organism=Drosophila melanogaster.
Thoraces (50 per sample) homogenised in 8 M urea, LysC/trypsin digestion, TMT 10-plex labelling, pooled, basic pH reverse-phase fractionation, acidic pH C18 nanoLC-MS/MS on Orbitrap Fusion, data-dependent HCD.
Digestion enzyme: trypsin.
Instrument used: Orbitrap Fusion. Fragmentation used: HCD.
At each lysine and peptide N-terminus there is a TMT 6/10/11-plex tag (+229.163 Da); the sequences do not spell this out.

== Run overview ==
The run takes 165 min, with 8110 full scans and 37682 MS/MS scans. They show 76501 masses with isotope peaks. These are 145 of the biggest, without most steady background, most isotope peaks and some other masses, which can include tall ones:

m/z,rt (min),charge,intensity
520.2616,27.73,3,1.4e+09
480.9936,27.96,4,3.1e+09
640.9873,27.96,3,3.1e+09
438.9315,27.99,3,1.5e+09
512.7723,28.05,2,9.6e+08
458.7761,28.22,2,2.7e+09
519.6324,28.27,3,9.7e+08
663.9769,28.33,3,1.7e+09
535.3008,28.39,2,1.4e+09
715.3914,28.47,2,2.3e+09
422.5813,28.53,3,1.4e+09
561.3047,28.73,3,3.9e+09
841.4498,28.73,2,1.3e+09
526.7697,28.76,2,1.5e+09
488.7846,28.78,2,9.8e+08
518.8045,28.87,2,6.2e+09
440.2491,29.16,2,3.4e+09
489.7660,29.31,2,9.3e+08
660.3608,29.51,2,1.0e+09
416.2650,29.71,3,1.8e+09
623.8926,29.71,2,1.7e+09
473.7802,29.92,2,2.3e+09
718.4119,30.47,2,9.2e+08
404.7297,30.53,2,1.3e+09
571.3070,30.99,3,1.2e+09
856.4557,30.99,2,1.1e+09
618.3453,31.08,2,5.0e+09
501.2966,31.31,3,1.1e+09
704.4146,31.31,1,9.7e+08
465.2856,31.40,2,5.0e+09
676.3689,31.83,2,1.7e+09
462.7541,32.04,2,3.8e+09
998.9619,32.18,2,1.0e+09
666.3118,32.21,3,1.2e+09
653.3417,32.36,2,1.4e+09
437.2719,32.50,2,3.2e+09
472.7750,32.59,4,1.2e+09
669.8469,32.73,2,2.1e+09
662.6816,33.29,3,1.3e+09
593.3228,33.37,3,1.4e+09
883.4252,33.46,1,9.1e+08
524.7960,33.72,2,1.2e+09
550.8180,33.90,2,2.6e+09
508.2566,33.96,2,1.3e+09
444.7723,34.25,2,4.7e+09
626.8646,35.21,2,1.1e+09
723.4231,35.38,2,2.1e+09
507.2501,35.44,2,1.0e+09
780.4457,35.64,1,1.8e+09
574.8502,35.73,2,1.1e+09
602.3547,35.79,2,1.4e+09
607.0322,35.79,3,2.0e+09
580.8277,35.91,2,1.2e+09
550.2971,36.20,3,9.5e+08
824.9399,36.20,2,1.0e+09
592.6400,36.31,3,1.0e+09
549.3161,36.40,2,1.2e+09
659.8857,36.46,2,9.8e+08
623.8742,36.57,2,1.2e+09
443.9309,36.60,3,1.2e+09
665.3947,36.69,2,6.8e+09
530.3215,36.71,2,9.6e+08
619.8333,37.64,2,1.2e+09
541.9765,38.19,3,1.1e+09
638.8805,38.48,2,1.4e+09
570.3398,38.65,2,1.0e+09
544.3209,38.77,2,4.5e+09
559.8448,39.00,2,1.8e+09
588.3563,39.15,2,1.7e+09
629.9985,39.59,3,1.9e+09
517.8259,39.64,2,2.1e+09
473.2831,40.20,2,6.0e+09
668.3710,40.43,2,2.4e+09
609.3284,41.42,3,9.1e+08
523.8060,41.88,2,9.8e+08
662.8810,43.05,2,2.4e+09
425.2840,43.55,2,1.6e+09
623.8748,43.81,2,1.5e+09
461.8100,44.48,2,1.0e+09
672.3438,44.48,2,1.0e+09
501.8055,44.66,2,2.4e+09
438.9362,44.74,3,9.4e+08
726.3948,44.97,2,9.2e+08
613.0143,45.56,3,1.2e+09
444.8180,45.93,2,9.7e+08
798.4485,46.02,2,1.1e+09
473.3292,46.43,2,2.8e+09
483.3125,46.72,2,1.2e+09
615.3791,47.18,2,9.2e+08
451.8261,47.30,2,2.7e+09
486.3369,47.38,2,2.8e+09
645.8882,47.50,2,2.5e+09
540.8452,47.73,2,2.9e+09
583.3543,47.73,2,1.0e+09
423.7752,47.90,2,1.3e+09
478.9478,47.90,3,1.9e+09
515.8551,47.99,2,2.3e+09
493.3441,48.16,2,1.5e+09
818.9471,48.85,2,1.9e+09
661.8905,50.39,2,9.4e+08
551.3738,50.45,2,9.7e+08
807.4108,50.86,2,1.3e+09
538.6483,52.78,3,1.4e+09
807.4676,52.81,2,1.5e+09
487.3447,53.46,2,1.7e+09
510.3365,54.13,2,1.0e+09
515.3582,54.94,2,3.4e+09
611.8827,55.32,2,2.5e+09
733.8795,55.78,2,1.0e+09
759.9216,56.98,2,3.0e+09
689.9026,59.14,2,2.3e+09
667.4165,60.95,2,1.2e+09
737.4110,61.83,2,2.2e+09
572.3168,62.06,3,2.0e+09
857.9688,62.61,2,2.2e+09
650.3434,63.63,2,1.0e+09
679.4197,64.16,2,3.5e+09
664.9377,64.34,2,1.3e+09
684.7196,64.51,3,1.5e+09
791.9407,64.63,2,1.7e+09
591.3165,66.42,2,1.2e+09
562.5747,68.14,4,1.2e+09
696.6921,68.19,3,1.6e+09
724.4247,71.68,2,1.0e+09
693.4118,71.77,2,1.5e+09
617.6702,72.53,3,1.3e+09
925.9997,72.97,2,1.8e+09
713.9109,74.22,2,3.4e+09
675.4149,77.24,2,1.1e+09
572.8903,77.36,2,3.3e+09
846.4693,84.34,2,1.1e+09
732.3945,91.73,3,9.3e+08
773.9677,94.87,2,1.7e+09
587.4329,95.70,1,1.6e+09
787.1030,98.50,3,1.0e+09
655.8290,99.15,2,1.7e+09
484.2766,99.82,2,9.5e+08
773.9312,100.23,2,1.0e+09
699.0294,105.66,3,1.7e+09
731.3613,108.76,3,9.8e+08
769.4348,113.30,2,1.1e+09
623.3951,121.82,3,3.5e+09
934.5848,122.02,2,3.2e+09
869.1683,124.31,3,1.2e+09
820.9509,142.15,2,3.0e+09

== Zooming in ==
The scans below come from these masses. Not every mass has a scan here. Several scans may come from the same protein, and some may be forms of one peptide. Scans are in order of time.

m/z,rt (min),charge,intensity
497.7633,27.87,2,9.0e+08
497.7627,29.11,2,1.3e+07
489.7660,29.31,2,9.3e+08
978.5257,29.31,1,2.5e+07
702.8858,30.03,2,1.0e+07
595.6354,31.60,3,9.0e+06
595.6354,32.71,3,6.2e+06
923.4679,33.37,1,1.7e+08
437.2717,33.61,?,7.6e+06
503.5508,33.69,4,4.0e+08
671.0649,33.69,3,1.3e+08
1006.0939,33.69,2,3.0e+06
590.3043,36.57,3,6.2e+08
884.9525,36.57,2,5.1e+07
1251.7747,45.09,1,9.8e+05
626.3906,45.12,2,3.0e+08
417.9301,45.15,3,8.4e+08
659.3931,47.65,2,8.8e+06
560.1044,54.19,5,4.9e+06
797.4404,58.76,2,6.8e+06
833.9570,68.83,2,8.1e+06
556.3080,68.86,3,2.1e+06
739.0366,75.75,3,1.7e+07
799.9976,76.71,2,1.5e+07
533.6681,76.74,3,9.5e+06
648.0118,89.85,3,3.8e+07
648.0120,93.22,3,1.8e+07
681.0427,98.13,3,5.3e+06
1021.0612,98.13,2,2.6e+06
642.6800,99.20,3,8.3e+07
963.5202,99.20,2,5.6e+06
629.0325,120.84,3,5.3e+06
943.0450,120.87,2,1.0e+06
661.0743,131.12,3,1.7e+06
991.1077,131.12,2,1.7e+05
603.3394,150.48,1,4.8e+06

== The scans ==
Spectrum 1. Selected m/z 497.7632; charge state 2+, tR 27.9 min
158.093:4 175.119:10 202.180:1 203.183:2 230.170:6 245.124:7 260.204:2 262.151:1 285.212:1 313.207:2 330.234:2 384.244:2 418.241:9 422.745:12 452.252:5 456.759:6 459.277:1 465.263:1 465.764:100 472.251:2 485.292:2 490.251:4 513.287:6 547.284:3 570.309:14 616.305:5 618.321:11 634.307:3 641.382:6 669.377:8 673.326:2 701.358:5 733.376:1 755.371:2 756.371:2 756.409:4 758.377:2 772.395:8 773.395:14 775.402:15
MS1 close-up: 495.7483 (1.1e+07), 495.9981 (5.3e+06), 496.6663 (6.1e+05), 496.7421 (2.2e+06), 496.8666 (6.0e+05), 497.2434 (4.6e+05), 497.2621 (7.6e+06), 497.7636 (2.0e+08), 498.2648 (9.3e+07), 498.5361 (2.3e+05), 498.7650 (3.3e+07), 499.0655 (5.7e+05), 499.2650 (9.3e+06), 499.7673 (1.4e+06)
Proposed peptide: M[Oxidation]AEGVSR
ID confidence: 99%
Competing matches: nothing close
Protein: ATP-dependent 6-phosphofructokinase (Pfk, P52034)
Identified fragments: y1-17 = 158.093 | y1 = 175.119 | tag ion = 230.170 | y2-17 = 245.124 | y2 = 262.151 | b2-64 = 384.244 | y4 = 418.241 | prec-64(2+) = 465.764 | b3-64 = 513.287 | y5 = 547.284 | b4-64 = 570.309 | y6 = 618.321 | b4 = 634.307 | b5-64 = 669.377 | b5 = 733.376 | b6-64 = 756.409

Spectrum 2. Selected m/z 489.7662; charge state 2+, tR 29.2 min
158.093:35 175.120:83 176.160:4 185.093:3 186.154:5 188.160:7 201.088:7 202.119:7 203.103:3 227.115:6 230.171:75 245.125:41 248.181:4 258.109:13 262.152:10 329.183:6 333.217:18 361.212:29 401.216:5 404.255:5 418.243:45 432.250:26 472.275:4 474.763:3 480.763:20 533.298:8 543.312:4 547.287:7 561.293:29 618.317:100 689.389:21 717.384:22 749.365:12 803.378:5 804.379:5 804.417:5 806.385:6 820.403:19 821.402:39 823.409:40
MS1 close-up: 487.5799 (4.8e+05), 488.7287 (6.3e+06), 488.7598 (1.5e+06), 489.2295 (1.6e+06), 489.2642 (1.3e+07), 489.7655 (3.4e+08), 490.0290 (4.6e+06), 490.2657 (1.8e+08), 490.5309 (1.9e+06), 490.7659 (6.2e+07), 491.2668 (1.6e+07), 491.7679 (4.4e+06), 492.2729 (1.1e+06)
Relative to scan 1, the neutral mass is about 15.99 Da lighter. Recurring here: that scan's y1, y2, y4 and y5. Moved by the same mass: scan 1's b4 to 618.317, b5 to 717.384.
Proposed peptide: MAEGVSR
ID confidence: 99%
Competing matches: nothing close
Protein: ATP-dependent 6-phosphofructokinase (Pfk, P52034)
Identified fragments: y1-17 = 158.093 | y1 = 175.120 | internal AE = 201.088 | tag ion = 230.171 | y2-17 = 245.125 | internal AEG = 258.109 | y2 = 262.152 | a1 = 333.217 | b1 = 361.212 | y4-17 = 401.216 | a2 = 404.255 | y4 = 418.243 | b2 = 432.250 | prec-18(2+) = 480.763 | a3 = 533.298 | y5 = 547.287 | b3 = 561.293 | b4 = 618.317 | a5 = 689.389 | b5 = 717.384 | b6 = 804.417

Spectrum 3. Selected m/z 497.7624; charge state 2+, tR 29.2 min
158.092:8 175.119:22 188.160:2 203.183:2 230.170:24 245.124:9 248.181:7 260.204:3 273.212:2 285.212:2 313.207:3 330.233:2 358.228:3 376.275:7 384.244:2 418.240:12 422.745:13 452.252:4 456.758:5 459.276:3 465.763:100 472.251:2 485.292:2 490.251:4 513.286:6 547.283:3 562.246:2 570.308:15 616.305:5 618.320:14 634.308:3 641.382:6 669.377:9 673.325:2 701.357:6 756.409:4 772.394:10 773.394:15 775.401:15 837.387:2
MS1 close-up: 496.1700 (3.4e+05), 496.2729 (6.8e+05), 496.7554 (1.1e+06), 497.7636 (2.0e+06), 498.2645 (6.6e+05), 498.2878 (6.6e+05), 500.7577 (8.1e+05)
Same precursor as scan 1. The peaks in common include that scan's b4, y1, y4, y5 and y6.
Proposed peptide: M[Oxidation]AEGVSR
ID confidence: 99%
Competing matches: nothing close
Protein: ATP-dependent 6-phosphofructokinase (Pfk, P52034)
Identified fragments: y1-17 = 158.092 | y1 = 175.119 | tag ion = 230.170 | y2-17 = 245.124 | b2-64 = 384.244 | y4 = 418.240 | prec-64(2+) = 465.763 | b3-64 = 513.286 | y5 = 547.283 | b4-64 = 570.308 | y6 = 618.320 | b4 = 634.308 | b5-64 = 669.377 | b6-64 = 756.409

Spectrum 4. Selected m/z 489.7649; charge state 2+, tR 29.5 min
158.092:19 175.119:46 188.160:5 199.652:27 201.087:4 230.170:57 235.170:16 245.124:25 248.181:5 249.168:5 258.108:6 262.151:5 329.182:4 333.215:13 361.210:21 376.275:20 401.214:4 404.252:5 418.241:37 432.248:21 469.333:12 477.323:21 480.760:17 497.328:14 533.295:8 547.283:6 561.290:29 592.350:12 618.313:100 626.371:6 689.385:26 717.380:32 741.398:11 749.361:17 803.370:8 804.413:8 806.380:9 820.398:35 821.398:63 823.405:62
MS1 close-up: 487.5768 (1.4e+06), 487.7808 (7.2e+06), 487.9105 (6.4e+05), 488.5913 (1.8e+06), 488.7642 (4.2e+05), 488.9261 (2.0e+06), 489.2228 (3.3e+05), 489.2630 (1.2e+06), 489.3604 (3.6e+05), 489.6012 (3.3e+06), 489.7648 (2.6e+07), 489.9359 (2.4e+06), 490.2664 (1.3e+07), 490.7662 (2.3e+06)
The same precursor as scan 2 and at about the same time. Recurring here: that scan's b3, b4, b5, b6, y1, y2, y4 and y5.
Proposed peptide: MAEGVSR
ID confidence: 99%
Competing matches: nothing close
Protein: ATP-dependent 6-phosphofructokinase (Pfk, P52034)
Identified fragments: y1-17 = 158.092 | y1 = 175.119 | internal AE = 201.087 | tag ion = 230.170 | y2-17 = 245.124 | internal AEG = 258.108 | y2 = 262.151 | a1 = 333.215 | b1 = 361.210 | y4-17 = 401.214 | a2 = 404.252 | y4 = 418.241 | b2 = 432.248 | prec-18(2+) = 480.760 | a3 = 533.295 | y5 = 547.283 | b3 = 561.290 | b4 = 618.313 | a5 = 689.385 | b5 = 717.380 | b6 = 804.413

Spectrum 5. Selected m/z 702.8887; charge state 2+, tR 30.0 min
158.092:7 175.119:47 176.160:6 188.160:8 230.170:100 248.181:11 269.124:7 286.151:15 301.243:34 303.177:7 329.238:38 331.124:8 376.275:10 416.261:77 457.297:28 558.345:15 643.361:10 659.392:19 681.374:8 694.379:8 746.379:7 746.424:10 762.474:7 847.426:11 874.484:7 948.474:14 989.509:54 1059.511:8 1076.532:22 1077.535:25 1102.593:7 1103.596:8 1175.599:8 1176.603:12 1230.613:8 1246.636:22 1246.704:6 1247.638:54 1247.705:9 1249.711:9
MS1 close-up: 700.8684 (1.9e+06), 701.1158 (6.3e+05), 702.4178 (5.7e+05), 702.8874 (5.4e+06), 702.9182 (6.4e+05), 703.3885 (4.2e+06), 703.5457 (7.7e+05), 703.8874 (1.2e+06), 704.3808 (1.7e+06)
Proposed peptide: VQTTSQDLQR
ID confidence: 99%
Competing matches: nothing close
Protein: LD27581p (Syx13, Q9VU45)
Identified fragments: y1-17 = 158.092 | y1 = 175.119 | tag ion = 230.170 | y2-17 = 286.151 | a1 = 301.243 | y2 = 303.177 | b1 = 329.238 | internal SQD = 331.124 | y3 = 416.261 | b2 = 457.297 | b3 = 558.345 | b4 = 659.392 | prec-17(2+) = 694.379 | y6 = 746.379 | b5 = 746.424 | y7 = 847.426 | b6 = 874.484 | y8 = 948.474 | b7 = 989.509 | y9-17 = 1059.511 | y9 = 1076.532 | y9 M+1 = 1077.535 | b8 = 1102.593 | b8 M+1 = 1103.596

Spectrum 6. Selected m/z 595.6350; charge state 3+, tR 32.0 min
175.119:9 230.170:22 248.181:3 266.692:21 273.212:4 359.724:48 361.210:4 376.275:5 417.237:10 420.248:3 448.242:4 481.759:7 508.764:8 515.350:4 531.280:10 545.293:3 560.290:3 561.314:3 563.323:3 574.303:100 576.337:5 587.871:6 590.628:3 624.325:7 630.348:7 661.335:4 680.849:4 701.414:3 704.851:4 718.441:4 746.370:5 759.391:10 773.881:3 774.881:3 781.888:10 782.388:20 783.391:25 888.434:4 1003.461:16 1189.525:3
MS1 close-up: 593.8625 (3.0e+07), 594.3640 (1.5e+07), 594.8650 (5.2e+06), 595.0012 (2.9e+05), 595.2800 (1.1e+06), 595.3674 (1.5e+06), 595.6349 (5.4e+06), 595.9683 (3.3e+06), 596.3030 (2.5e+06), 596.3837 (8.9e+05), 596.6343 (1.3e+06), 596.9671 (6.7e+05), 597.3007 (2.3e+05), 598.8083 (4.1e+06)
Proposed peptide: MSM[Oxidation]VEEDGEKR
ID confidence: 90%
Competing matches: M[Oxidation]SMVEEDGEKR (confidence 5%)
Same sequence; the site is what is uncertain.
Protein: Glycogen phosphorylase (Glyp, Q9XTL9)
Identified fragments under the best match: y1 = 175.119 | tag ion = 230.170 | y2(2+) = 266.692 | y4(2+) = 359.724 | b1 = 361.210 | y5(2+) = 417.237 | a2 = 420.248 | b2 = 448.242 | y6(2+) = 481.759 | y2-17 = 515.350 | b3-64 = 531.280 | prec-64(3+) = 574.303 | b4-64 = 630.348 | y4-17 = 701.414 | y4 = 718.441 | b5-64 = 759.391 | b6-64 = 888.434 | b7-64 = 1003.461 | b9-64 = 1189.525

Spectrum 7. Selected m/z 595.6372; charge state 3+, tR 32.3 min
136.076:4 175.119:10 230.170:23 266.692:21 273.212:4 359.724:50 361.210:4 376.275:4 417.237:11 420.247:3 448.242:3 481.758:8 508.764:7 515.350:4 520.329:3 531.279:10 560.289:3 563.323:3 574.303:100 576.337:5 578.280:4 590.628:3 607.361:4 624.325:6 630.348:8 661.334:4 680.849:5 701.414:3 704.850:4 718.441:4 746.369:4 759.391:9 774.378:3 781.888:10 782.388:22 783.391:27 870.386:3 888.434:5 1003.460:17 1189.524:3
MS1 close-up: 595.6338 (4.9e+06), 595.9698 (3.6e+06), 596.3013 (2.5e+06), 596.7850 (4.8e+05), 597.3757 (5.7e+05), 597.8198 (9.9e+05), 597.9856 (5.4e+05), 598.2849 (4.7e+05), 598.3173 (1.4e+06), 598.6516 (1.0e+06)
Same precursor as scan 6 and at about the same time. Shared peaks include scan 6's b1, b2, y1, y2(2+), y4, y4(2+), y5(2+) and y6(2+).
Proposed peptide: MSM[Oxidation]VEEDGEKR
ID confidence: 85%
Competing matches: M[Oxidation]SMVEEDGEKR (confidence 15%)
Same sequence; the site is what is uncertain.
Protein: Glycogen phosphorylase (Glyp, Q9XTL9)
Identified fragments under the best match: y1 = 175.119 | tag ion = 230.170 | y2(2+) = 266.692 | y4(2+) = 359.724 | b1 = 361.210 | y5(2+) = 417.237 | a2 = 420.247 | b2 = 448.242 | y6(2+) = 481.758 | y2-17 = 515.350 | b3-64 = 531.279 | prec-64(3+) = 574.303 | b4-64 = 630.348 | y4-17 = 701.414 | y4 = 718.441 | b5-64 = 759.391 | b6-64 = 888.434 | b7-64 = 1003.460 | b9-64 = 1189.524

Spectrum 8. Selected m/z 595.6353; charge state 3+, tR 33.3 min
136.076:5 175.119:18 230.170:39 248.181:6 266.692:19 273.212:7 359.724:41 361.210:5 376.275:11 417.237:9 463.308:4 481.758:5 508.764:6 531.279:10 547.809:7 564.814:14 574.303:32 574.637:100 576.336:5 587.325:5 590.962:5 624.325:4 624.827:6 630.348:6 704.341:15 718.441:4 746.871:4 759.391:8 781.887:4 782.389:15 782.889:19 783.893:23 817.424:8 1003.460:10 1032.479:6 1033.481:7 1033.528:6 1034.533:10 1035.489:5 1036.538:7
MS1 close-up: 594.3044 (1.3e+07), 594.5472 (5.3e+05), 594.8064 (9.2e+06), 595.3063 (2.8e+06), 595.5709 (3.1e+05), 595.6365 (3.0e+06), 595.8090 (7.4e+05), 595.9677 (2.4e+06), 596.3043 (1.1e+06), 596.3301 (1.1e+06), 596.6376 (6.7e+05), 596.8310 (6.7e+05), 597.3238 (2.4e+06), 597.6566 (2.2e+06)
The same precursor as scan 6. The peaks in common include scan 6's b1, y1, y2(2+), y4, y4(2+), y5(2+) and y6(2+).
Proposed peptide: MSM[Oxidation]VEEDGEKR
ID confidence: 90%
Competing matches: M[Oxidation]SMVEEDGEKR (confidence 5%)
Same sequence; the site is what is uncertain.
Protein: Glycogen phosphorylase (Glyp, Q9XTL9)
Identified fragments under the best match: y1 = 175.119 | tag ion = 230.170 | y2(2+) = 266.692 | y4(2+) = 359.724 | b1 = 361.210 | y5(2+) = 417.237 | y6(2+) = 481.758 | b3-64 = 531.279 | prec-64(3+) = 574.303 | b4-64 = 630.348 | y10-17(2+) = 704.341 | y4 = 718.441 | b5-64 = 759.391 | b7-64 = 1003.460

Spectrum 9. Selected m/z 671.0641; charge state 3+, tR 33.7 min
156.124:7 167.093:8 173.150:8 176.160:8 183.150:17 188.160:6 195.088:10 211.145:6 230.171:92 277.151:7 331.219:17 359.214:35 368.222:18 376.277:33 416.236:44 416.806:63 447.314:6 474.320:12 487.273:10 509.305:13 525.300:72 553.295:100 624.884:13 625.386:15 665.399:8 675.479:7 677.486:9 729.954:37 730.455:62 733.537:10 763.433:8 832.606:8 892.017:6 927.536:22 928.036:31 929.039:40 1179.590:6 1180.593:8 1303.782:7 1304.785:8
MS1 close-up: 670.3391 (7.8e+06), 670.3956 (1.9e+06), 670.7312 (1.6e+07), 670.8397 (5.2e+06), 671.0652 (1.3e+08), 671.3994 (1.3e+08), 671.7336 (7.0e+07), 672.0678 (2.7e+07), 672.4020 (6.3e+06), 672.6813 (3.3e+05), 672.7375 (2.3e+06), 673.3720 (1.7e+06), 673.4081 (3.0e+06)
Proposed peptide: EGHPITAEDVKK
ID confidence: 99%
Competing matches: nothing close
Protein: ATP-dependent 6-phosphofructokinase (Pfk, P52034)
Identified fragments: internal GH-28 = 167.093 | internal PI-28 = 183.150 | internal GH = 195.088 | internal PI = 211.145 | tag ion = 230.171 | b3(2+) = 277.151 | a1 = 331.219 | b1 = 359.214 | y1 = 376.277 | b2 = 416.236 | y3(2+) = 416.806 | y4(2+) = 474.320 | a3 = 525.300 | b3 = 553.295 | y7(2+) = 624.884 | y7(2+) M+1 = 625.386 | y9(2+) = 729.954 | y9(2+) M+1 = 730.455 | y2 = 733.537 | b5 = 763.433 | y3 = 832.606 | b9 = 1179.590 | b9 M+1 = 1180.593

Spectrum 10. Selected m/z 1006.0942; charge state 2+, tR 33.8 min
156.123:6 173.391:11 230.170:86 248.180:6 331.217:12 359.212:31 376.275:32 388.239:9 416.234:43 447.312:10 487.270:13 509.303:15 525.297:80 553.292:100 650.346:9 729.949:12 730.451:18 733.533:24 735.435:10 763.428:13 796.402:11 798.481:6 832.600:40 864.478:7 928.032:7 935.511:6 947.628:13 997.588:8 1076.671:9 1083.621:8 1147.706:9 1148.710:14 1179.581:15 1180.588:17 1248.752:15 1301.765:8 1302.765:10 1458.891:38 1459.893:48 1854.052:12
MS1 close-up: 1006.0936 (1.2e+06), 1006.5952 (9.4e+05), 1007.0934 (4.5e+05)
The same neutral mass as scan 9, in a different charge state and at about the same time. The peaks in common include that scan's b2, b3, b5, b9, y1, y2, y3 and y9(2+).
Proposed peptide: EGHPITAEDVKK
ID confidence: 99%
Competing matches: nothing close
Protein: ATP-dependent 6-phosphofructokinase (Pfk, P52034)
Identified fragments: tag ion = 230.170 | a1 = 331.217 | b1 = 359.212 | y1 = 376.275 | a2 = 388.239 | b2 = 416.234 | a3 = 525.297 | b3 = 553.292 | b4 = 650.346 | y9(2+) = 729.949 | y9(2+) M+1 = 730.451 | y2 = 733.533 | a5 = 735.435 | b5 = 763.428 | y10(2+) = 798.481 | y3 = 832.600 | b6 = 864.478 | b7 = 935.511 | y4 = 947.628 | y5 = 1076.671 | y6 = 1147.706 | b9 = 1179.581 | b9 M+1 = 1180.588 | y7 = 1248.752 | y9 = 1458.891 | y9 M+1 = 1459.893

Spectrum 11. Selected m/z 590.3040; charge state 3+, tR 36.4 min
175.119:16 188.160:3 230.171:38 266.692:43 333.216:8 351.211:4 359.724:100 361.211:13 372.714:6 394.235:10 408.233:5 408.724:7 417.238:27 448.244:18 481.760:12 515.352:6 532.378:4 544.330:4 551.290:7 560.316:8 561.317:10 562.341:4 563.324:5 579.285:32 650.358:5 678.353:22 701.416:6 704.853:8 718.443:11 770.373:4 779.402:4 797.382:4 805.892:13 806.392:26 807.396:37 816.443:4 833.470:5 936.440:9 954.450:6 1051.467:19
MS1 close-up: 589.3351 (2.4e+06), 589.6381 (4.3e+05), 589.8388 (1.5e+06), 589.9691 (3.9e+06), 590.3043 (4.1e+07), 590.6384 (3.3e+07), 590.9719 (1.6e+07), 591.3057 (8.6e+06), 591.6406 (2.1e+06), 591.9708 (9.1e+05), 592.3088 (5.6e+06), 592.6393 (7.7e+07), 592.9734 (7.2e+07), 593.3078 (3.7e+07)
Relative to scan 6, the neutral mass is about 15.99 Da lighter. Recurring here: that scan's b1, b2, y1, y2(2+), y4, y4(2+), y5(2+) and y6(2+).
Proposed peptide: MSMVEEDGEKR
ID confidence: 99%
Competing matches: nothing close
Protein: Glycogen phosphorylase (Glyp, Q9XTL9)
Identified fragments: y1 = 175.119 | tag ion = 230.171 | y2(2+) = 266.692 | a1 = 333.216 | y4-17(2+) = 351.211 | y4(2+) = 359.724 | b1 = 361.211 | y5-18(2+) = 408.233 | y5-17(2+) = 408.724 | y5(2+) = 417.238 | b2 = 448.244 | y6(2+) = 481.760 | y2-17 = 515.352 | y2 = 532.378 | internal GEK = 544.330 | a3 = 551.290 | b3 = 579.285 | a4 = 650.358 | b4 = 678.353 | y4-17 = 701.416 | y10(2+) = 704.853 | y4 = 718.443 | a5 = 779.402 | b5 = 807.396 | y5-17 = 816.443 | y5 = 833.470 | b6 = 936.440 | b7 = 1051.467

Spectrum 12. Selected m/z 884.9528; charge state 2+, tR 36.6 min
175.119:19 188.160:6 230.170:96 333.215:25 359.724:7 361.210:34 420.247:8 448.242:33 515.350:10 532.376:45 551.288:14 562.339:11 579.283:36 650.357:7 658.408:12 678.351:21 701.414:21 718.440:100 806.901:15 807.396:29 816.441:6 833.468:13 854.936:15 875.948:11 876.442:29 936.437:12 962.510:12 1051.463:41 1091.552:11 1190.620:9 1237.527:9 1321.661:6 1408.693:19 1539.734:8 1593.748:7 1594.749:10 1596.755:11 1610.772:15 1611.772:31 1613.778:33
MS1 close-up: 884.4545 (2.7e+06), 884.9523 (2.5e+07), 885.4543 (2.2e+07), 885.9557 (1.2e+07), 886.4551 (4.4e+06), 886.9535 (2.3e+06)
The same neutral mass as scan 11, in a different charge state and at about the same time. The peaks in common include that scan's b4, b5, b6, b7, y1, y2, y4 and y5.
Proposed peptide: MSMVEEDGEKR
ID confidence: 99%
Competing matches: nothing close
Protein: Glycogen phosphorylase (Glyp, Q9XTL9)
Identified fragments: y1 = 175.119 | tag ion = 230.170 | a1 = 333.215 | b1 = 361.210 | a2 = 420.247 | b2 = 448.242 | y2-17 = 515.350 | y2 = 532.376 | a3 = 551.288 | b3 = 579.283 | a4 = 650.357 | b4 = 678.351 | y4-17 = 701.414 | y4 = 718.440 | b5 = 807.396 | y5-17 = 816.441 | y5 = 833.468 | prec-18(2+) = 875.948 | prec-17(2+) = 876.442 | b6 = 936.437 | y6 = 962.510 | b7 = 1051.463 | y7 = 1091.552 | y8 = 1190.620 | b9 = 1237.527 | y9 = 1321.661 | y10 = 1408.693

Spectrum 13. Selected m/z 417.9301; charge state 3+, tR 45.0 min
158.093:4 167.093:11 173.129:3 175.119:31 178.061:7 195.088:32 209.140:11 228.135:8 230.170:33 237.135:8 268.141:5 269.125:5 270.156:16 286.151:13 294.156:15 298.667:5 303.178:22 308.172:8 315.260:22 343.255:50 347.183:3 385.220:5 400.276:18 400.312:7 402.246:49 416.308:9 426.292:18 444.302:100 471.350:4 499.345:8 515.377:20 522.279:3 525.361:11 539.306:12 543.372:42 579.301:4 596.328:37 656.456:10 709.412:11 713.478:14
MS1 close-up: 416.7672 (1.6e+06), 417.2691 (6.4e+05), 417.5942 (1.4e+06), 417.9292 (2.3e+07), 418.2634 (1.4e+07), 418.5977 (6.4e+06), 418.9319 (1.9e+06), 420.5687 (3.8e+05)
Proposed peptide: ITVLGHVQR
ID confidence: 99%
Competing matches: nothing close
Protein: ATP-dependent 6-phosphofructokinase (Pfk, P52034)
Identified fragments: y1-17 = 158.093 | internal GH-28 = 167.093 | y1 = 175.119 | internal GH = 195.088 | internal HV-28 = 209.140 | internal VQ = 228.135 | tag ion = 230.170 | internal HV = 237.135 | y4(2+) = 270.156 | y2-17 = 286.151 | internal GHV = 294.156 | y5(2+) = 298.667 | y2 = 303.178 | internal LGH = 308.172 | a1 = 315.260 | b1 = 343.255 | y3-17 = 385.220 | y3 = 402.246 | a2 = 416.308 | b2-18 = 426.292 | b2 = 444.302 | a3 = 515.377 | y4-17 = 522.279 | b3-18 = 525.361 | y4 = 539.306 | b3 = 543.372 | y5-17 = 579.301 | y5 = 596.328 | b4 = 656.456 | y6 = 709.412 | b5 = 713.478

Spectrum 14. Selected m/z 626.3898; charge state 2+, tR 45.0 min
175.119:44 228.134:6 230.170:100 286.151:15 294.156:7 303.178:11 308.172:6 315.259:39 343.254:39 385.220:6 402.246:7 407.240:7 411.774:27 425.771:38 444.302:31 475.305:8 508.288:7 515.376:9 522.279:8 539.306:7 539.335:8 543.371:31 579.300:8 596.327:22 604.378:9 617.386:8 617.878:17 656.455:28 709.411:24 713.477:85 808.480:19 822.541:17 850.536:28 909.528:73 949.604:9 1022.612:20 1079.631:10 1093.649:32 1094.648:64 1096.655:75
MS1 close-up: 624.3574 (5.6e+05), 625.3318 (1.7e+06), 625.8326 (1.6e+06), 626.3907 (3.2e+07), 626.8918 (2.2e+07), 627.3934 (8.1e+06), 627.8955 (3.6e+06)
Same neutral mass as scan 13, in a different charge state and at about the same time. The peaks in common include scan 13's b4, b5, y1, y2, y3, y4, y5 and y6.
Proposed peptide: ITVLGHVQR
ID confidence: 99%
Competing matches: nothing close
Protein: ATP-dependent 6-phosphofructokinase (Pfk, P52034)
Identified fragments: y1 = 175.119 | internal VQ = 228.134 | tag ion = 230.170 | y2-17 = 286.151 | internal GHV = 294.156 | y2 = 303.178 | internal LGH = 308.172 | a1 = 315.259 | b1 = 343.254 | y3-17 = 385.220 | y3 = 402.246 | internal VLGH = 407.240 | b6(2+) = 425.771 | b2 = 444.302 | b7(2+) = 475.305 | a3 = 515.376 | y4-17 = 522.279 | y4 = 539.306 | b8(2+) = 539.335 | b3 = 543.371 | y5-17 = 579.300 | y5 = 596.327 | prec-18(2+) = 617.386 | prec-17(2+) = 617.878 | b4 = 656.455 | y6 = 709.411 | b5 = 713.477 | y7 = 808.480 | a6 = 822.541 | b6 = 850.536 | y8 = 909.528 | b7 = 949.604

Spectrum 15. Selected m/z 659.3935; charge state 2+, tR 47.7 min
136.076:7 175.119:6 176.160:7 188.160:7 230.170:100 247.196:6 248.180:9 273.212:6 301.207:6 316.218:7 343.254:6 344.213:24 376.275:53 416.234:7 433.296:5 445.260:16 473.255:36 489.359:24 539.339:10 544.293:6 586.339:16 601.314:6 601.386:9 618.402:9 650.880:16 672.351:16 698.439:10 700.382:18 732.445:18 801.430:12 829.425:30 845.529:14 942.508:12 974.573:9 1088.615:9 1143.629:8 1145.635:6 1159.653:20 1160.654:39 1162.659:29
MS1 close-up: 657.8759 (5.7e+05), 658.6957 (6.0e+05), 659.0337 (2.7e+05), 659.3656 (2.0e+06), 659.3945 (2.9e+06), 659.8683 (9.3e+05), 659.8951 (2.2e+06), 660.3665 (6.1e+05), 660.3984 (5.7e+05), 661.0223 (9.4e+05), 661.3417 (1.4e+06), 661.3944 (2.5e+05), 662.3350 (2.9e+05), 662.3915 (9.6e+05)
Proposed peptide: NELNELK
ID confidence: 99%
Competing matches: nothing close
Protein: Kinesin-like protein (Klp31E, Q9NGN7)
Identified fragments: tag ion = 230.170 | a1 = 316.218 | b1 = 344.213 | y1 = 376.275 | a2 = 445.260 | b2 = 473.255 | y2 = 489.359 | b3 = 586.339 | y3 = 618.402 | prec-17(2+) = 650.880 | b4 = 700.382 | y4 = 732.445 | a5 = 801.430 | b5 = 829.425 | y5 = 845.529 | b6 = 942.508 | y6 = 974.573

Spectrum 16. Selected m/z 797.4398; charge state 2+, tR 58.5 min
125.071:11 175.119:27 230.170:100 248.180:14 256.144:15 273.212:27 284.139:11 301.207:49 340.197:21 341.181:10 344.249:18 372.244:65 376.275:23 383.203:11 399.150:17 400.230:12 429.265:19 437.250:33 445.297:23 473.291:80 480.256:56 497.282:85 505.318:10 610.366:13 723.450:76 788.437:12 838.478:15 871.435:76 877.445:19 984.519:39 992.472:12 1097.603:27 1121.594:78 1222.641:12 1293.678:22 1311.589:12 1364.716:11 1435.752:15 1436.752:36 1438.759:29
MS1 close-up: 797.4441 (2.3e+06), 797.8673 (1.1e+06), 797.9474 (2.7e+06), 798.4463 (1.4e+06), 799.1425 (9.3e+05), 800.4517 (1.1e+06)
Proposed peptide: AATPGEDLLPPAGR
ID confidence: 99%
Competing matches: nothing close
Protein: GH04763p (CG11183, Q52KA4)
Identified fragments: y1 = 175.119 | tag ion = 230.170 | a1 = 273.212 | b1 = 301.207 | a2 = 344.249 | b2 = 372.244 | y4-17 = 383.203 | internal PGED = 399.150 | y4 = 400.230 | a3 = 445.297 | b3 = 473.291 | y5-17 = 480.256 | y5 = 497.282 | y6 = 610.366 | y7 = 723.450 | prec-18(2+) = 788.437 | y8 = 838.478 | b7 = 871.435 | b8 = 984.519 | b9 = 1097.603 | y11 = 1121.594 | y12 = 1222.641 | y13 = 1293.678

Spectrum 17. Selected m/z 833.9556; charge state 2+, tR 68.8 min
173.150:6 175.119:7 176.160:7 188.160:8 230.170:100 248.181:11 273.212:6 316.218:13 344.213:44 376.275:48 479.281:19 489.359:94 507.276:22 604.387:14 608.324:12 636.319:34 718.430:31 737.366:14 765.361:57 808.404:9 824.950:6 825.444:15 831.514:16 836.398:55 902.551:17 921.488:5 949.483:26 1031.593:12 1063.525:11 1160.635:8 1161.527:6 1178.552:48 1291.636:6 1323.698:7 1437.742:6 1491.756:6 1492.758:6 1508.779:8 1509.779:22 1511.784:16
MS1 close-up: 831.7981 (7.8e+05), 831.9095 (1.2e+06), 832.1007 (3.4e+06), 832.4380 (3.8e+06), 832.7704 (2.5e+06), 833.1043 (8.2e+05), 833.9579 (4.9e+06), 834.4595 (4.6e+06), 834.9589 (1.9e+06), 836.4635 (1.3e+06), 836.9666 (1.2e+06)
Proposed peptide: NYEEAINDLK
ID confidence: 99%
Competing matches: nothing close
Protein: Cyclophilin 40, isoform A (Cyp40, Q9VT21)
Identified fragments: tag ion = 230.170 | a1 = 316.218 | b1 = 344.213 | y1 = 376.275 | a2 = 479.281 | y2 = 489.359 | b2 = 507.276 | y3 = 604.387 | a3 = 608.324 | b3 = 636.319 | y4 = 718.430 | a4 = 737.366 | b4 = 765.361 | a5 = 808.404 | prec-18(2+) = 824.950 | prec-17(2+) = 825.444 | y5 = 831.514 | b5 = 836.398 | y6 = 902.551 | a6 = 921.488 | b6 = 949.483 | y7 = 1031.593 | b7 = 1063.525 | y8 = 1160.635 | b8-17 = 1161.527 | b8 = 1178.552 | b9 = 1291.636 | y9 = 1323.698

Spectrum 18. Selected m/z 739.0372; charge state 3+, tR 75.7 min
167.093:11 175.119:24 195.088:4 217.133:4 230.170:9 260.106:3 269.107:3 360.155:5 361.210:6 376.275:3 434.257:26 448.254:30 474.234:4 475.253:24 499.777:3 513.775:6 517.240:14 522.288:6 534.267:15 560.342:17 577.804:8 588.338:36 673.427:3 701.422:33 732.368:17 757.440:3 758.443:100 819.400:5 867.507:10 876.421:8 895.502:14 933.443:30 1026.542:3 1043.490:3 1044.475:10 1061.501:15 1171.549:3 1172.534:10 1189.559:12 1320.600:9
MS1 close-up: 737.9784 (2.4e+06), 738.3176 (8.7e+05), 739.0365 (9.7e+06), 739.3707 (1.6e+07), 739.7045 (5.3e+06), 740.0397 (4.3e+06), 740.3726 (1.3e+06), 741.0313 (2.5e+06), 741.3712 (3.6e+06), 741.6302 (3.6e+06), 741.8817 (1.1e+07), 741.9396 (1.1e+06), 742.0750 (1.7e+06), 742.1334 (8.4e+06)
Proposed peptide: MNILGHMQQGGSPTPFDR
ID confidence: 99%
Competing matches: nothing close
Protein: ATP-dependent 6-phosphofructokinase (Pfk, P52034)
Identified fragments: internal GH-28 = 167.093 | y1 = 175.119 | internal GH = 195.088 | tag ion = 230.170 | internal MQ = 260.106 | internal HM = 269.107 | internal PFD = 360.155 | b1 = 361.210 | b6(2+) = 448.254 | b2 = 475.253 | b7(2+) = 513.775 | y4-17 = 517.240 | y4 = 534.267 | a3 = 560.342 | b8(2+) = 577.804 | b3 = 588.338 | a4 = 673.427 | b4 = 701.422 | y6 = 732.368 | b5 = 758.443 | y7 = 819.400 | a6 = 867.507 | y8 = 876.421 | b6 = 895.502 | y9 = 933.443 | b7 = 1026.542 | y10-18 = 1043.490 | y10-17 = 1044.475 | y10 = 1061.501 | y11-18 = 1171.549 | y11-17 = 1172.534 | y11 = 1189.559 | y12 = 1320.600

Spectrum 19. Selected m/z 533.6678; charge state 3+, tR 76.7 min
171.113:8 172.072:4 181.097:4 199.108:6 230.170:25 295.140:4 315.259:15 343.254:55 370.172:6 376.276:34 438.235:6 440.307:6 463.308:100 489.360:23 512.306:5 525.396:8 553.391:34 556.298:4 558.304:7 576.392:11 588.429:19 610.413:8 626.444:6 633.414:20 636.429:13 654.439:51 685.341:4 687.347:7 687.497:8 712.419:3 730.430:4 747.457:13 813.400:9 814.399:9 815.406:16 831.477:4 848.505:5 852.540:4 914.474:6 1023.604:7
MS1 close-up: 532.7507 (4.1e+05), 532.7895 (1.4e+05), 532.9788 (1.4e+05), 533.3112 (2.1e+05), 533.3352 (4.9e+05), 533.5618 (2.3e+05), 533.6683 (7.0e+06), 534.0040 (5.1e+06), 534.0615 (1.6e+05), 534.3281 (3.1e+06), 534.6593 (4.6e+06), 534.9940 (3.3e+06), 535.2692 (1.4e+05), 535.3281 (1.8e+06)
Proposed peptide: IPITPTNGISK
ID confidence: 99%
Competing matches: nothing close
Protein: CTP synthase (Ctps, Q9VUL1)
Identified fragments: internal GI = 171.113 | internal NG = 172.072 | internal TP-18 = 181.097 | internal TP = 199.108 | tag ion = 230.170 | a1 = 315.259 | b1 = 343.254 | internal PTNG = 370.172 | y1 = 376.276 | b2 = 440.307 | y2 = 463.308 | a3 = 525.396 | b3 = 553.391 | y3 = 576.392 | a4 = 626.444 | y4 = 633.414 | b4-18 = 636.429 | b4 = 654.439 | y5-17 = 730.430 | y5 = 747.457 | y6-17 = 831.477 | y6 = 848.505 | b6 = 852.540 | b8 = 1023.604

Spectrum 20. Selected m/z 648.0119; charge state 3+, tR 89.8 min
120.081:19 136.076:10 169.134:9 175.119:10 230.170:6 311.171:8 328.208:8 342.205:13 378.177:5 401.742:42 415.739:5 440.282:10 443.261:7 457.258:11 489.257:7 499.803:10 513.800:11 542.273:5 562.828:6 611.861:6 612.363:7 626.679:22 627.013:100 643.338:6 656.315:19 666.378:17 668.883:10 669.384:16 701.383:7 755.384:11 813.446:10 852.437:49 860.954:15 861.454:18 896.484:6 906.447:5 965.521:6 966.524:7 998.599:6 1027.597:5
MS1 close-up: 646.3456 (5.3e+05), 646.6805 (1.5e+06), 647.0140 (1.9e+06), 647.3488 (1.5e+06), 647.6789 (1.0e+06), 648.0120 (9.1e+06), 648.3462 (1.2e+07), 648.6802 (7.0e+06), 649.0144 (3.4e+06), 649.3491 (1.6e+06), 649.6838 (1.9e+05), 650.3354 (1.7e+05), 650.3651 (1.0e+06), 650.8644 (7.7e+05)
Proposed peptide: ARPEFM[Oxidation]LPVNFYGR
ID confidence: 99%
Competing matches: nothing close
Protein: Glycogen phosphorylase (Glyp, Q9XTL9)
Identified fragments: imm F = 120.081 | imm Y = 136.076 | y1 = 175.119 | tag ion = 230.170 | internal PVN = 311.171 | b4(2+) = 342.205 | y3-17 = 378.177 | b5(2+) = 415.739 | b2-17 = 440.282 | b6(2+) = 489.257 | y4 = 542.273 | prec-64(3+) = 626.679 | y5 = 656.315 | b4-17 = 666.378 | y6 = 755.384 | b5-17 = 813.446 | y7 = 852.437 | y8 = 965.521 | y8 M+1 = 966.524

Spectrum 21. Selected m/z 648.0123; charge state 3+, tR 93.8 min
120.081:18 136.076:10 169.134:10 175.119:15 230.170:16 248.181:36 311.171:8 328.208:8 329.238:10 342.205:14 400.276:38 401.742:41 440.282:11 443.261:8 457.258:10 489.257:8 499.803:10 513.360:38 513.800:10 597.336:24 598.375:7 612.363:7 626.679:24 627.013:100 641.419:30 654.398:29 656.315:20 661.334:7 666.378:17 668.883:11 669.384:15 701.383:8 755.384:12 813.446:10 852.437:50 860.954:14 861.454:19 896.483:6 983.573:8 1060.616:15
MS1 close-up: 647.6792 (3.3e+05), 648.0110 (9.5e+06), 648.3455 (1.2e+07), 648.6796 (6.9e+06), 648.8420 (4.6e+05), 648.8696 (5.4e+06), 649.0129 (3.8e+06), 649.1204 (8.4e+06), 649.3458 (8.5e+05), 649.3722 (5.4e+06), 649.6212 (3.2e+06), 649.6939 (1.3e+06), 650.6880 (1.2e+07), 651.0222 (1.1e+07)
Same precursor as scan 20, but 4 min later. The peaks in common include scan 20's b4(2+), b6(2+), y1, y5, y6 and y7.
Proposed peptide: ARPEFM[Oxidation]LPVNFYGR
ID confidence: 90%
Competing matches: nothing close
Protein: Glycogen phosphorylase (Glyp, Q9XTL9)
Identified fragments: imm F = 120.081 | imm Y = 136.076 | y1 = 175.119 | tag ion = 230.170 | internal PVN = 311.171 | b4(2+) = 342.205 | b2-17 = 440.282 | b6(2+) = 489.257 | prec-64(3+) = 626.679 | y5 = 656.315 | b4-17 = 666.378 | y6 = 755.384 | b5-17 = 813.446 | y7 = 852.437

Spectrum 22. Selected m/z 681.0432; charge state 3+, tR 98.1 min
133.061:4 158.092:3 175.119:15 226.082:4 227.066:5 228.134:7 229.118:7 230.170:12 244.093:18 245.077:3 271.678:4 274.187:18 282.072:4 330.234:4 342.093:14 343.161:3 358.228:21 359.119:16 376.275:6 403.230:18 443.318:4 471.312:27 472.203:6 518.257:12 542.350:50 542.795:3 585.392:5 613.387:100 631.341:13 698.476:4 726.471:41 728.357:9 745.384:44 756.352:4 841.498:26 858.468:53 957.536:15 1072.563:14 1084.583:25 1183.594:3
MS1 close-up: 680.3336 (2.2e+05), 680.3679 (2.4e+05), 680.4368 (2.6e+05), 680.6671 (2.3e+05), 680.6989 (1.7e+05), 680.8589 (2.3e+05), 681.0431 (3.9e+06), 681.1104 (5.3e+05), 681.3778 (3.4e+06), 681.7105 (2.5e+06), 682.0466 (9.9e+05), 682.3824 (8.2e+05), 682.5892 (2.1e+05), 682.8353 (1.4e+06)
Proposed peptide: QIAAIDQDVINLDEVR
ID confidence: 99%
Competing matches: nothing close
Protein: carboxylesterase (alpha-Est2, Q961N0)
Identified fragments: y1-17 = 158.092 | y1 = 175.119 | internal DE-18 = 227.066 | internal IN = 228.134 | internal ID = 229.118 | tag ion = 230.170 | internal DQ = 244.093 | internal DE = 245.077 | y2 = 274.187 | a1 = 330.234 | internal QDV = 343.161 | b1 = 358.228 | internal DQD = 359.119 | y3 = 403.230 | a2 = 443.318 | b2 = 471.312 | internal IDQD = 472.203 | y4 = 518.257 | b3 = 542.350 | a4 = 585.392 | b4 = 613.387 | y5 = 631.341 | a5 = 698.476 | b5 = 726.471 | y6-17 = 728.357 | y6 = 745.384 | b6 = 841.498 | y7 = 858.468 | y8 = 957.536 | y9 = 1072.563 | b8 = 1084.583 | y10-17 = 1183.594

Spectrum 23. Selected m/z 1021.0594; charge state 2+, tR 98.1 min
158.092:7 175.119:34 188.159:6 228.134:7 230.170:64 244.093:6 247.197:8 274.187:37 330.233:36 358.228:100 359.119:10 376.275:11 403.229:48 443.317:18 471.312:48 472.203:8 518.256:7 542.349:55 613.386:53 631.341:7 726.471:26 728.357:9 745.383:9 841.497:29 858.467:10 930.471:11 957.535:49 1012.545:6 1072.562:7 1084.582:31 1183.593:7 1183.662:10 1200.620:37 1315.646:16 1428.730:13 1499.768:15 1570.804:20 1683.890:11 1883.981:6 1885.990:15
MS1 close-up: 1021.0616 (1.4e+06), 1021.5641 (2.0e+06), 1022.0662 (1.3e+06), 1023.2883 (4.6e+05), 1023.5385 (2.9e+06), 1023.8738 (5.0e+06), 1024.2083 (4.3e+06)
Same neutral mass as scan 22, in a different charge state and at about the same time. The peaks in common include that scan's y2, y3, y4, y5, y6, y7, y8 and y9.
Proposed peptide: QIAAIDQDVINLDEVR
ID confidence: 99%
Competing matches: nothing close
Protein: carboxylesterase (alpha-Est2, Q961N0)
Identified fragments: y1-17 = 158.092 | y1 = 175.119 | internal IN = 228.134 | tag ion = 230.170 | internal DQ = 244.093 | y2 = 274.187 | a1 = 330.233 | b1 = 358.228 | internal DQD = 359.119 | y3 = 403.229 | a2 = 443.317 | b2 = 471.312 | internal IDQD = 472.203 | y4 = 518.256 | b3 = 542.349 | b4 = 613.386 | y5 = 631.341 | b5 = 726.471 | y6-17 = 728.357 | y6 = 745.383 | b6 = 841.497 | y7 = 858.467 | y8 = 957.535 | prec-17(2+) = 1012.545 | y9 = 1072.562 | b8 = 1084.582 | y10-17 = 1183.593 | y10 = 1200.620 | y11 = 1315.646 | y12 = 1428.730 | y13 = 1499.768 | y14 = 1570.804 | y15 = 1683.890

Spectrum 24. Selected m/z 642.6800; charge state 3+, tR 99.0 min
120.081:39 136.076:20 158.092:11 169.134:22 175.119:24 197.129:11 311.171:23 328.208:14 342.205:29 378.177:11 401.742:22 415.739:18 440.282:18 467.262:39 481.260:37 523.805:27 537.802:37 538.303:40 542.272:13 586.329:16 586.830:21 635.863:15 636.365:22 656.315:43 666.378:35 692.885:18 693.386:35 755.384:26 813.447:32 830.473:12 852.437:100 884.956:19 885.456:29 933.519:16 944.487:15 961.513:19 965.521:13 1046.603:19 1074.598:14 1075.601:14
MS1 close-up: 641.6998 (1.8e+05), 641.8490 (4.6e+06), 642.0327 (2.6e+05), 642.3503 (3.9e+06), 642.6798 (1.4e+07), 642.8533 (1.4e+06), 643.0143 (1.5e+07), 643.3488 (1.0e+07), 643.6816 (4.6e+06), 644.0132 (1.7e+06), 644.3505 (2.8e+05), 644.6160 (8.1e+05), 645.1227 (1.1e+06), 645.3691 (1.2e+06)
Relative to scan 20, this peptide measures about 16.00 Da lighter. Recurring here: that scan's b4(2+), b5(2+), y1, y4, y5, y6, y7 and y8. Shifted by that mass, divided by the ion's charge: scan 20's b6(2+) to 481.260.
Proposed peptide: ARPEFMLPVNFYGR
ID confidence: 99%
Competing matches: nothing close
Protein: Glycogen phosphorylase (Glyp, Q9XTL9)
Identified fragments: imm F = 120.081 | imm Y = 136.076 | y1-17 = 158.092 | internal PV-28 = 169.134 | y1 = 175.119 | internal PV = 197.129 | internal PVN = 311.171 | b4(2+) = 342.205 | y3-17 = 378.177 | b5(2+) = 415.739 | b2-17 = 440.282 | b6(2+) = 481.260 | b7(2+) = 537.802 | b7(2+) M+1 = 538.303 | y4 = 542.272 | b8(2+) = 586.329 | b8(2+) M+1 = 586.830 | b9(2+) = 635.863 | b9(2+) M+1 = 636.365 | y5 = 656.315 | b4-17 = 666.378 | b10(2+) = 692.885 | y6 = 755.384 | b5-17 = 813.447 | b5 = 830.473 | y7 = 852.437 | a6 = 933.519 | b6-17 = 944.487 | b6 = 961.513 | y8 = 965.521 | a7 = 1046.603 | b7 = 1074.598 | b7 M+1 = 1075.601

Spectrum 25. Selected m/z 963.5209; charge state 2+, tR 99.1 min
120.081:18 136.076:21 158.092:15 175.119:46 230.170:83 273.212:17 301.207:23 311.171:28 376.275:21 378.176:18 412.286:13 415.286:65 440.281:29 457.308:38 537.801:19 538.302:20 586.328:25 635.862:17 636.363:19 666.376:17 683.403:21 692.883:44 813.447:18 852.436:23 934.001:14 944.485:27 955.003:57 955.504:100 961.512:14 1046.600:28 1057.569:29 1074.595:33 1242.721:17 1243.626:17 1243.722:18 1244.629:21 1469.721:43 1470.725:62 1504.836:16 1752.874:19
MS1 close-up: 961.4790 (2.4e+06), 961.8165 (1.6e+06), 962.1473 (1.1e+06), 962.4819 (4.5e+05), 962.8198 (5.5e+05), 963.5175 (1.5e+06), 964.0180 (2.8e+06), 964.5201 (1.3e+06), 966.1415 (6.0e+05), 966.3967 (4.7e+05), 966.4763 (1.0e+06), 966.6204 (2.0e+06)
Same neutral mass as scan 24, in a different charge state and at about the same time. Shared peaks include scan 24's b6, b7, b7(2+), b8(2+), b9(2+), b10(2+), y1 and y7.
Proposed peptide: ARPEFMLPVNFYGR
ID confidence: 99%
Competing matches: nothing close
Protein: Glycogen phosphorylase (Glyp, Q9XTL9)
Identified fragments: imm F = 120.081 | imm Y = 136.076 | y1-17 = 158.092 | y1 = 175.119 | tag ion = 230.170 | a1 = 273.212 | b1 = 301.207 | internal PVN = 311.171 | y3-17 = 378.176 | b2-17 = 440.281 | b2 = 457.308 | b7(2+) = 537.801 | b7(2+) M+1 = 538.302 | b8(2+) = 586.328 | b9(2+) = 635.862 | b9(2+) M+1 = 636.363 | b4-17 = 666.376 | b4 = 683.403 | b10(2+) = 692.883 | b5-17 = 813.447 | y7 = 852.436 | b6-17 = 944.485 | prec-17(2+) = 955.003 | prec-17(2+) M+1 = 955.504 | b6 = 961.512 | a7 = 1046.600 | b7-17 = 1057.569 | b7 = 1074.595 | y10 = 1243.626 | y10 M+1 = 1244.629 | y12 = 1469.721 | y12 M+1 = 1470.725

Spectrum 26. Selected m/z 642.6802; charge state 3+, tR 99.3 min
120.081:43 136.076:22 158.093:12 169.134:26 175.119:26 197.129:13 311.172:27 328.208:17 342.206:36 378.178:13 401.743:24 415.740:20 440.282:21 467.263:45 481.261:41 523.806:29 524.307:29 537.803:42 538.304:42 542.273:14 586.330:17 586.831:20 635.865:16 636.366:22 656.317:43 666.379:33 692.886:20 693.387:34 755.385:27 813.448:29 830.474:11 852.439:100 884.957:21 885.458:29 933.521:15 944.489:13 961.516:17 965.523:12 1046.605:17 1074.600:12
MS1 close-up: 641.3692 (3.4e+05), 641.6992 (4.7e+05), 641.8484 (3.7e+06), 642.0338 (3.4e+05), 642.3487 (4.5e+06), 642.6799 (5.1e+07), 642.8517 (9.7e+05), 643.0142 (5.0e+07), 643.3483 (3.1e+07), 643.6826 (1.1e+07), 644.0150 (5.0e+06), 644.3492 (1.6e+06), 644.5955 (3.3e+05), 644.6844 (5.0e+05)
Same precursor as scan 24 and at about the same time. The peaks in common include scan 24's b9(2+), b10(2+), y1, y4, y5, y6, y7 and y8.
Proposed peptide: ARPEFMLPVNFYGR
ID confidence: 99%
Competing matches: nothing close
Protein: Glycogen phosphorylase (Glyp, Q9XTL9)
Identified fragments: imm F = 120.081 | imm Y = 136.076 | y1-17 = 158.093 | internal PV-28 = 169.134 | y1 = 175.119 | internal PV = 197.129 | internal PVN = 311.172 | b4(2+) = 342.206 | y3-17 = 378.178 | b5(2+) = 415.740 | b2-17 = 440.282 | b6(2+) = 481.261 | b7(2+) = 537.803 | b7(2+) M+1 = 538.304 | y4 = 542.273 | b8(2+) = 586.330 | b8(2+) M+1 = 586.831 | b9(2+) = 635.865 | b9(2+) M+1 = 636.366 | y5 = 656.317 | b4-17 = 666.379 | b10(2+) = 692.886 | b10(2+) M+1 = 693.387 | y6 = 755.385 | b5-17 = 813.448 | b5 = 830.474 | y7 = 852.439 | a6 = 933.521 | b6-17 = 944.489 | b6 = 961.516 | y8 = 965.523 | a7 = 1046.605 | b7 = 1074.600

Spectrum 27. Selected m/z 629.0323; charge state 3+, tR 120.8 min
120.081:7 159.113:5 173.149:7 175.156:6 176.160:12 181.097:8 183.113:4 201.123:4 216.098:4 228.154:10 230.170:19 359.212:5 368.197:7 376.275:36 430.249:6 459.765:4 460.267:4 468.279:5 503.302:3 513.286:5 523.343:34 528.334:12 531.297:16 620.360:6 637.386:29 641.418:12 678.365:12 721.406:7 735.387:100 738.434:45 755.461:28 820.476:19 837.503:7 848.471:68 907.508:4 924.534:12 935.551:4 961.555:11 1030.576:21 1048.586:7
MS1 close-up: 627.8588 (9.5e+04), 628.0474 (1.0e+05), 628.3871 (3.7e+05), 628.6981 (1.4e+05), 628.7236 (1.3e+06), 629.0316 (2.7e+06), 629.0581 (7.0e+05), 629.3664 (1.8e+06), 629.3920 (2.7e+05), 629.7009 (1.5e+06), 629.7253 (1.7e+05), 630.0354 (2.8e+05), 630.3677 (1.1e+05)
Proposed peptide: EATFGLLSVTNFK
ID confidence: 99%
Competing matches: nothing close
Protein: FI17948p1 (Dmel\CG14411, Q9VY15)
Identified fragments: imm F = 120.081 | internal LS-18 = 183.113 | internal LS = 201.123 | internal TN = 216.098 | tag ion = 230.170 | b1 = 359.212 | y1 = 376.275 | b2 = 430.249 | a3 = 503.302 | b3-18 = 513.286 | y2 = 523.343 | b3 = 531.297 | y3-17 = 620.360 | y3 = 637.386 | b4 = 678.365 | y4-17 = 721.406 | b5 = 735.387 | y4 = 738.434 | y5-17 = 820.476 | y5 = 837.503 | b6 = 848.471 | y6-17 = 907.508 | y6 = 924.534 | b7 = 961.555 | b8-18 = 1030.576 | b8 = 1048.586

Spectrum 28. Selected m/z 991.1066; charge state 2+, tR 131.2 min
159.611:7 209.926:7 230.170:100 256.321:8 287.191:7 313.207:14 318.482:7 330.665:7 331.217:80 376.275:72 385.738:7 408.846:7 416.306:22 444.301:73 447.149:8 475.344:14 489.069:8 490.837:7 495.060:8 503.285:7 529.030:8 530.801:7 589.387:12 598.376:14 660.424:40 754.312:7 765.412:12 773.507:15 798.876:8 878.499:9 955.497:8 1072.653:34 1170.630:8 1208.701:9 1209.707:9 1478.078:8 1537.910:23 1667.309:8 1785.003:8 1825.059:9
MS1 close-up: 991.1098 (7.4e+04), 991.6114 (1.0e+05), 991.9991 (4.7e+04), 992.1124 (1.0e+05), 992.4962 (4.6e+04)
Proposed peptide: TLPGPTIGELIANVK
ID confidence: 99%
Competing matches: nothing close
Protein: Probable cytochrome P450 4s3 (Cyp4s3, Q9VXY0)
Identified fragments: tag ion = 230.170 | b1 = 331.217 | y1 = 376.275 | a2 = 416.306 | b2 = 444.301 | y2 = 475.344 | y3 = 589.387 | b4 = 598.376 | y4 = 660.424 | y5 = 773.507 | y8 = 1072.653 | b10 = 1208.701 | b10 M+1 = 1209.707 | y13 = 1537.910

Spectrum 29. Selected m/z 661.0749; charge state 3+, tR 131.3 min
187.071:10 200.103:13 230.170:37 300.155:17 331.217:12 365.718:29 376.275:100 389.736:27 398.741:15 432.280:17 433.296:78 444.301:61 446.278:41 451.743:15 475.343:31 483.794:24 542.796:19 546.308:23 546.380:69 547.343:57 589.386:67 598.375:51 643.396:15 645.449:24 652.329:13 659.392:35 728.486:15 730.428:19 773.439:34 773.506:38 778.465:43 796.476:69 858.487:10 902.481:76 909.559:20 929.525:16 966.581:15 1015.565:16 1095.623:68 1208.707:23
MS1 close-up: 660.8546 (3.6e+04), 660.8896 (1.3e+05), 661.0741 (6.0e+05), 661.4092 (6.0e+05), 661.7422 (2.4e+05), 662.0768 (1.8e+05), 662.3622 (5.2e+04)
The same neutral mass as scan 28, at another charge and at about the same time. Shared peaks include scan 28's b1, b2, b4, b10, y1, y2, y3 and y5.
Proposed peptide: TLPGPTIGELIANVK
ID confidence: 99%
Competing matches: nothing close
Protein: Probable cytochrome P450 4s3 (Cyp4s3, Q9VXY0)
Identified fragments: internal GE = 187.071 | tag ion = 230.170 | internal IGE = 300.155 | b1 = 331.217 | y1 = 376.275 | b2 = 444.301 | y2 = 475.343 | y3 = 589.386 | b4 = 598.375 | y4-17 = 643.396 | y5 = 773.506 | b6-18 = 778.465 | b6 = 796.476 | b7 = 909.559 | b8 = 966.581 | b9 = 1095.623 | b10 = 1208.707

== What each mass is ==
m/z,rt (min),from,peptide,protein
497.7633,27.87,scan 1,M[Oxidation]AEGVSR,Pfk
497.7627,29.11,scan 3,M[Oxidation]AEGVSR,Pfk
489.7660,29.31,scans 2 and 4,MAEGVSR,Pfk
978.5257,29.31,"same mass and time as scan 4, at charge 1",MAEGVSR,Pfk
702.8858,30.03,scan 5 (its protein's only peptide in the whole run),VQTTSQDLQR,Syx13 (rests on one peptide)
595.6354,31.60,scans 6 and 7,MSM[Oxidation]VEEDGEKR (site uncertain),Glyp
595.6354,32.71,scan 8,MSM[Oxidation]VEEDGEKR (site uncertain),Glyp
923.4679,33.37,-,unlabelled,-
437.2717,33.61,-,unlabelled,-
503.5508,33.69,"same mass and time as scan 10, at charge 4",EGHPITAEDVKK,Pfk
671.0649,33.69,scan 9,EGHPITAEDVKK,Pfk
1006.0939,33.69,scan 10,EGHPITAEDVKK,Pfk
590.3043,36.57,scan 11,MSMVEEDGEKR,Glyp
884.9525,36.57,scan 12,MSMVEEDGEKR,Glyp
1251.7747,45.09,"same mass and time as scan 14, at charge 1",ITVLGHVQR,Pfk
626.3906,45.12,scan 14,ITVLGHVQR,Pfk
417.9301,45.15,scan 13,ITVLGHVQR,Pfk
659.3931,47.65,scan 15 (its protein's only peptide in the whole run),NELNELK,Klp31E (rests on one peptide)
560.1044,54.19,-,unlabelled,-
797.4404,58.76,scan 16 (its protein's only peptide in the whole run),AATPGEDLLPPAGR,GH04763p (Q52KA4) (rests on one peptide)
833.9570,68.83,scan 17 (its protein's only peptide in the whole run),NYEEAINDLK,Cyp40 (rests on one peptide)
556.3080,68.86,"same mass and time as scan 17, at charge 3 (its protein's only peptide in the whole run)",NYEEAINDLK,Cyp40 (rests on one peptide)
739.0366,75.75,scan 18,MNILGHMQQGGSPTPFDR,Pfk
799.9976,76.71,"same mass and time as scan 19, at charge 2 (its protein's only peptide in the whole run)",IPITPTNGISK,Ctps (rests on one peptide)
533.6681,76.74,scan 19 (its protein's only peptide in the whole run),IPITPTNGISK,Ctps (rests on one peptide)
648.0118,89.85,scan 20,ARPEFM[Oxidation]LPVNFYGR,Glyp
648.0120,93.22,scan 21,ARPEFM[Oxidation]LPVNFYGR,Glyp
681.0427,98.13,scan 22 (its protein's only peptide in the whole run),QIAAIDQDVINLDEVR,alpha-Est2 (rests on one peptide)
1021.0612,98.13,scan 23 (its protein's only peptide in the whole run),QIAAIDQDVINLDEVR,alpha-Est2 (rests on one peptide)
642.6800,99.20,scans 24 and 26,ARPEFMLPVNFYGR,Glyp
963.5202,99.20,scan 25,ARPEFMLPVNFYGR,Glyp
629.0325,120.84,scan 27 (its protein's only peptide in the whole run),EATFGLLSVTNFK,FI17948p1 (Q9VY15) (rests on one peptide)
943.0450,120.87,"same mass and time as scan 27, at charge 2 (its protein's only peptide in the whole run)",EATFGLLSVTNFK,FI17948p1 (Q9VY15) (rests on one peptide)
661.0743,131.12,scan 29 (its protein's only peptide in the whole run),TLPGPTIGELIANVK,Cyp4s3 (rests on one peptide)
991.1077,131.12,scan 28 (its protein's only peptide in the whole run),TLPGPTIGELIANVK,Cyp4s3 (rests on one peptide)
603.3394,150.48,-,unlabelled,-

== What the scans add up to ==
- Scans 1, 2, 3, 4, 9, 10, 13, 14 and 18: 4 peptides of ATP-dependent 6-phosphofructokinase (Pfk, P52034). These scans cover residues 272-283, 295-303, 625-631 and 665-682 of its 788 residues.
- Scans 6, 7, 8, 11, 12, 20, 21, 24, 25 and 26: 2 peptides of Glycogen phosphorylase (Glyp, Q9XTL9). These scans cover residues 193-206 and 429-439 of its 844 residues.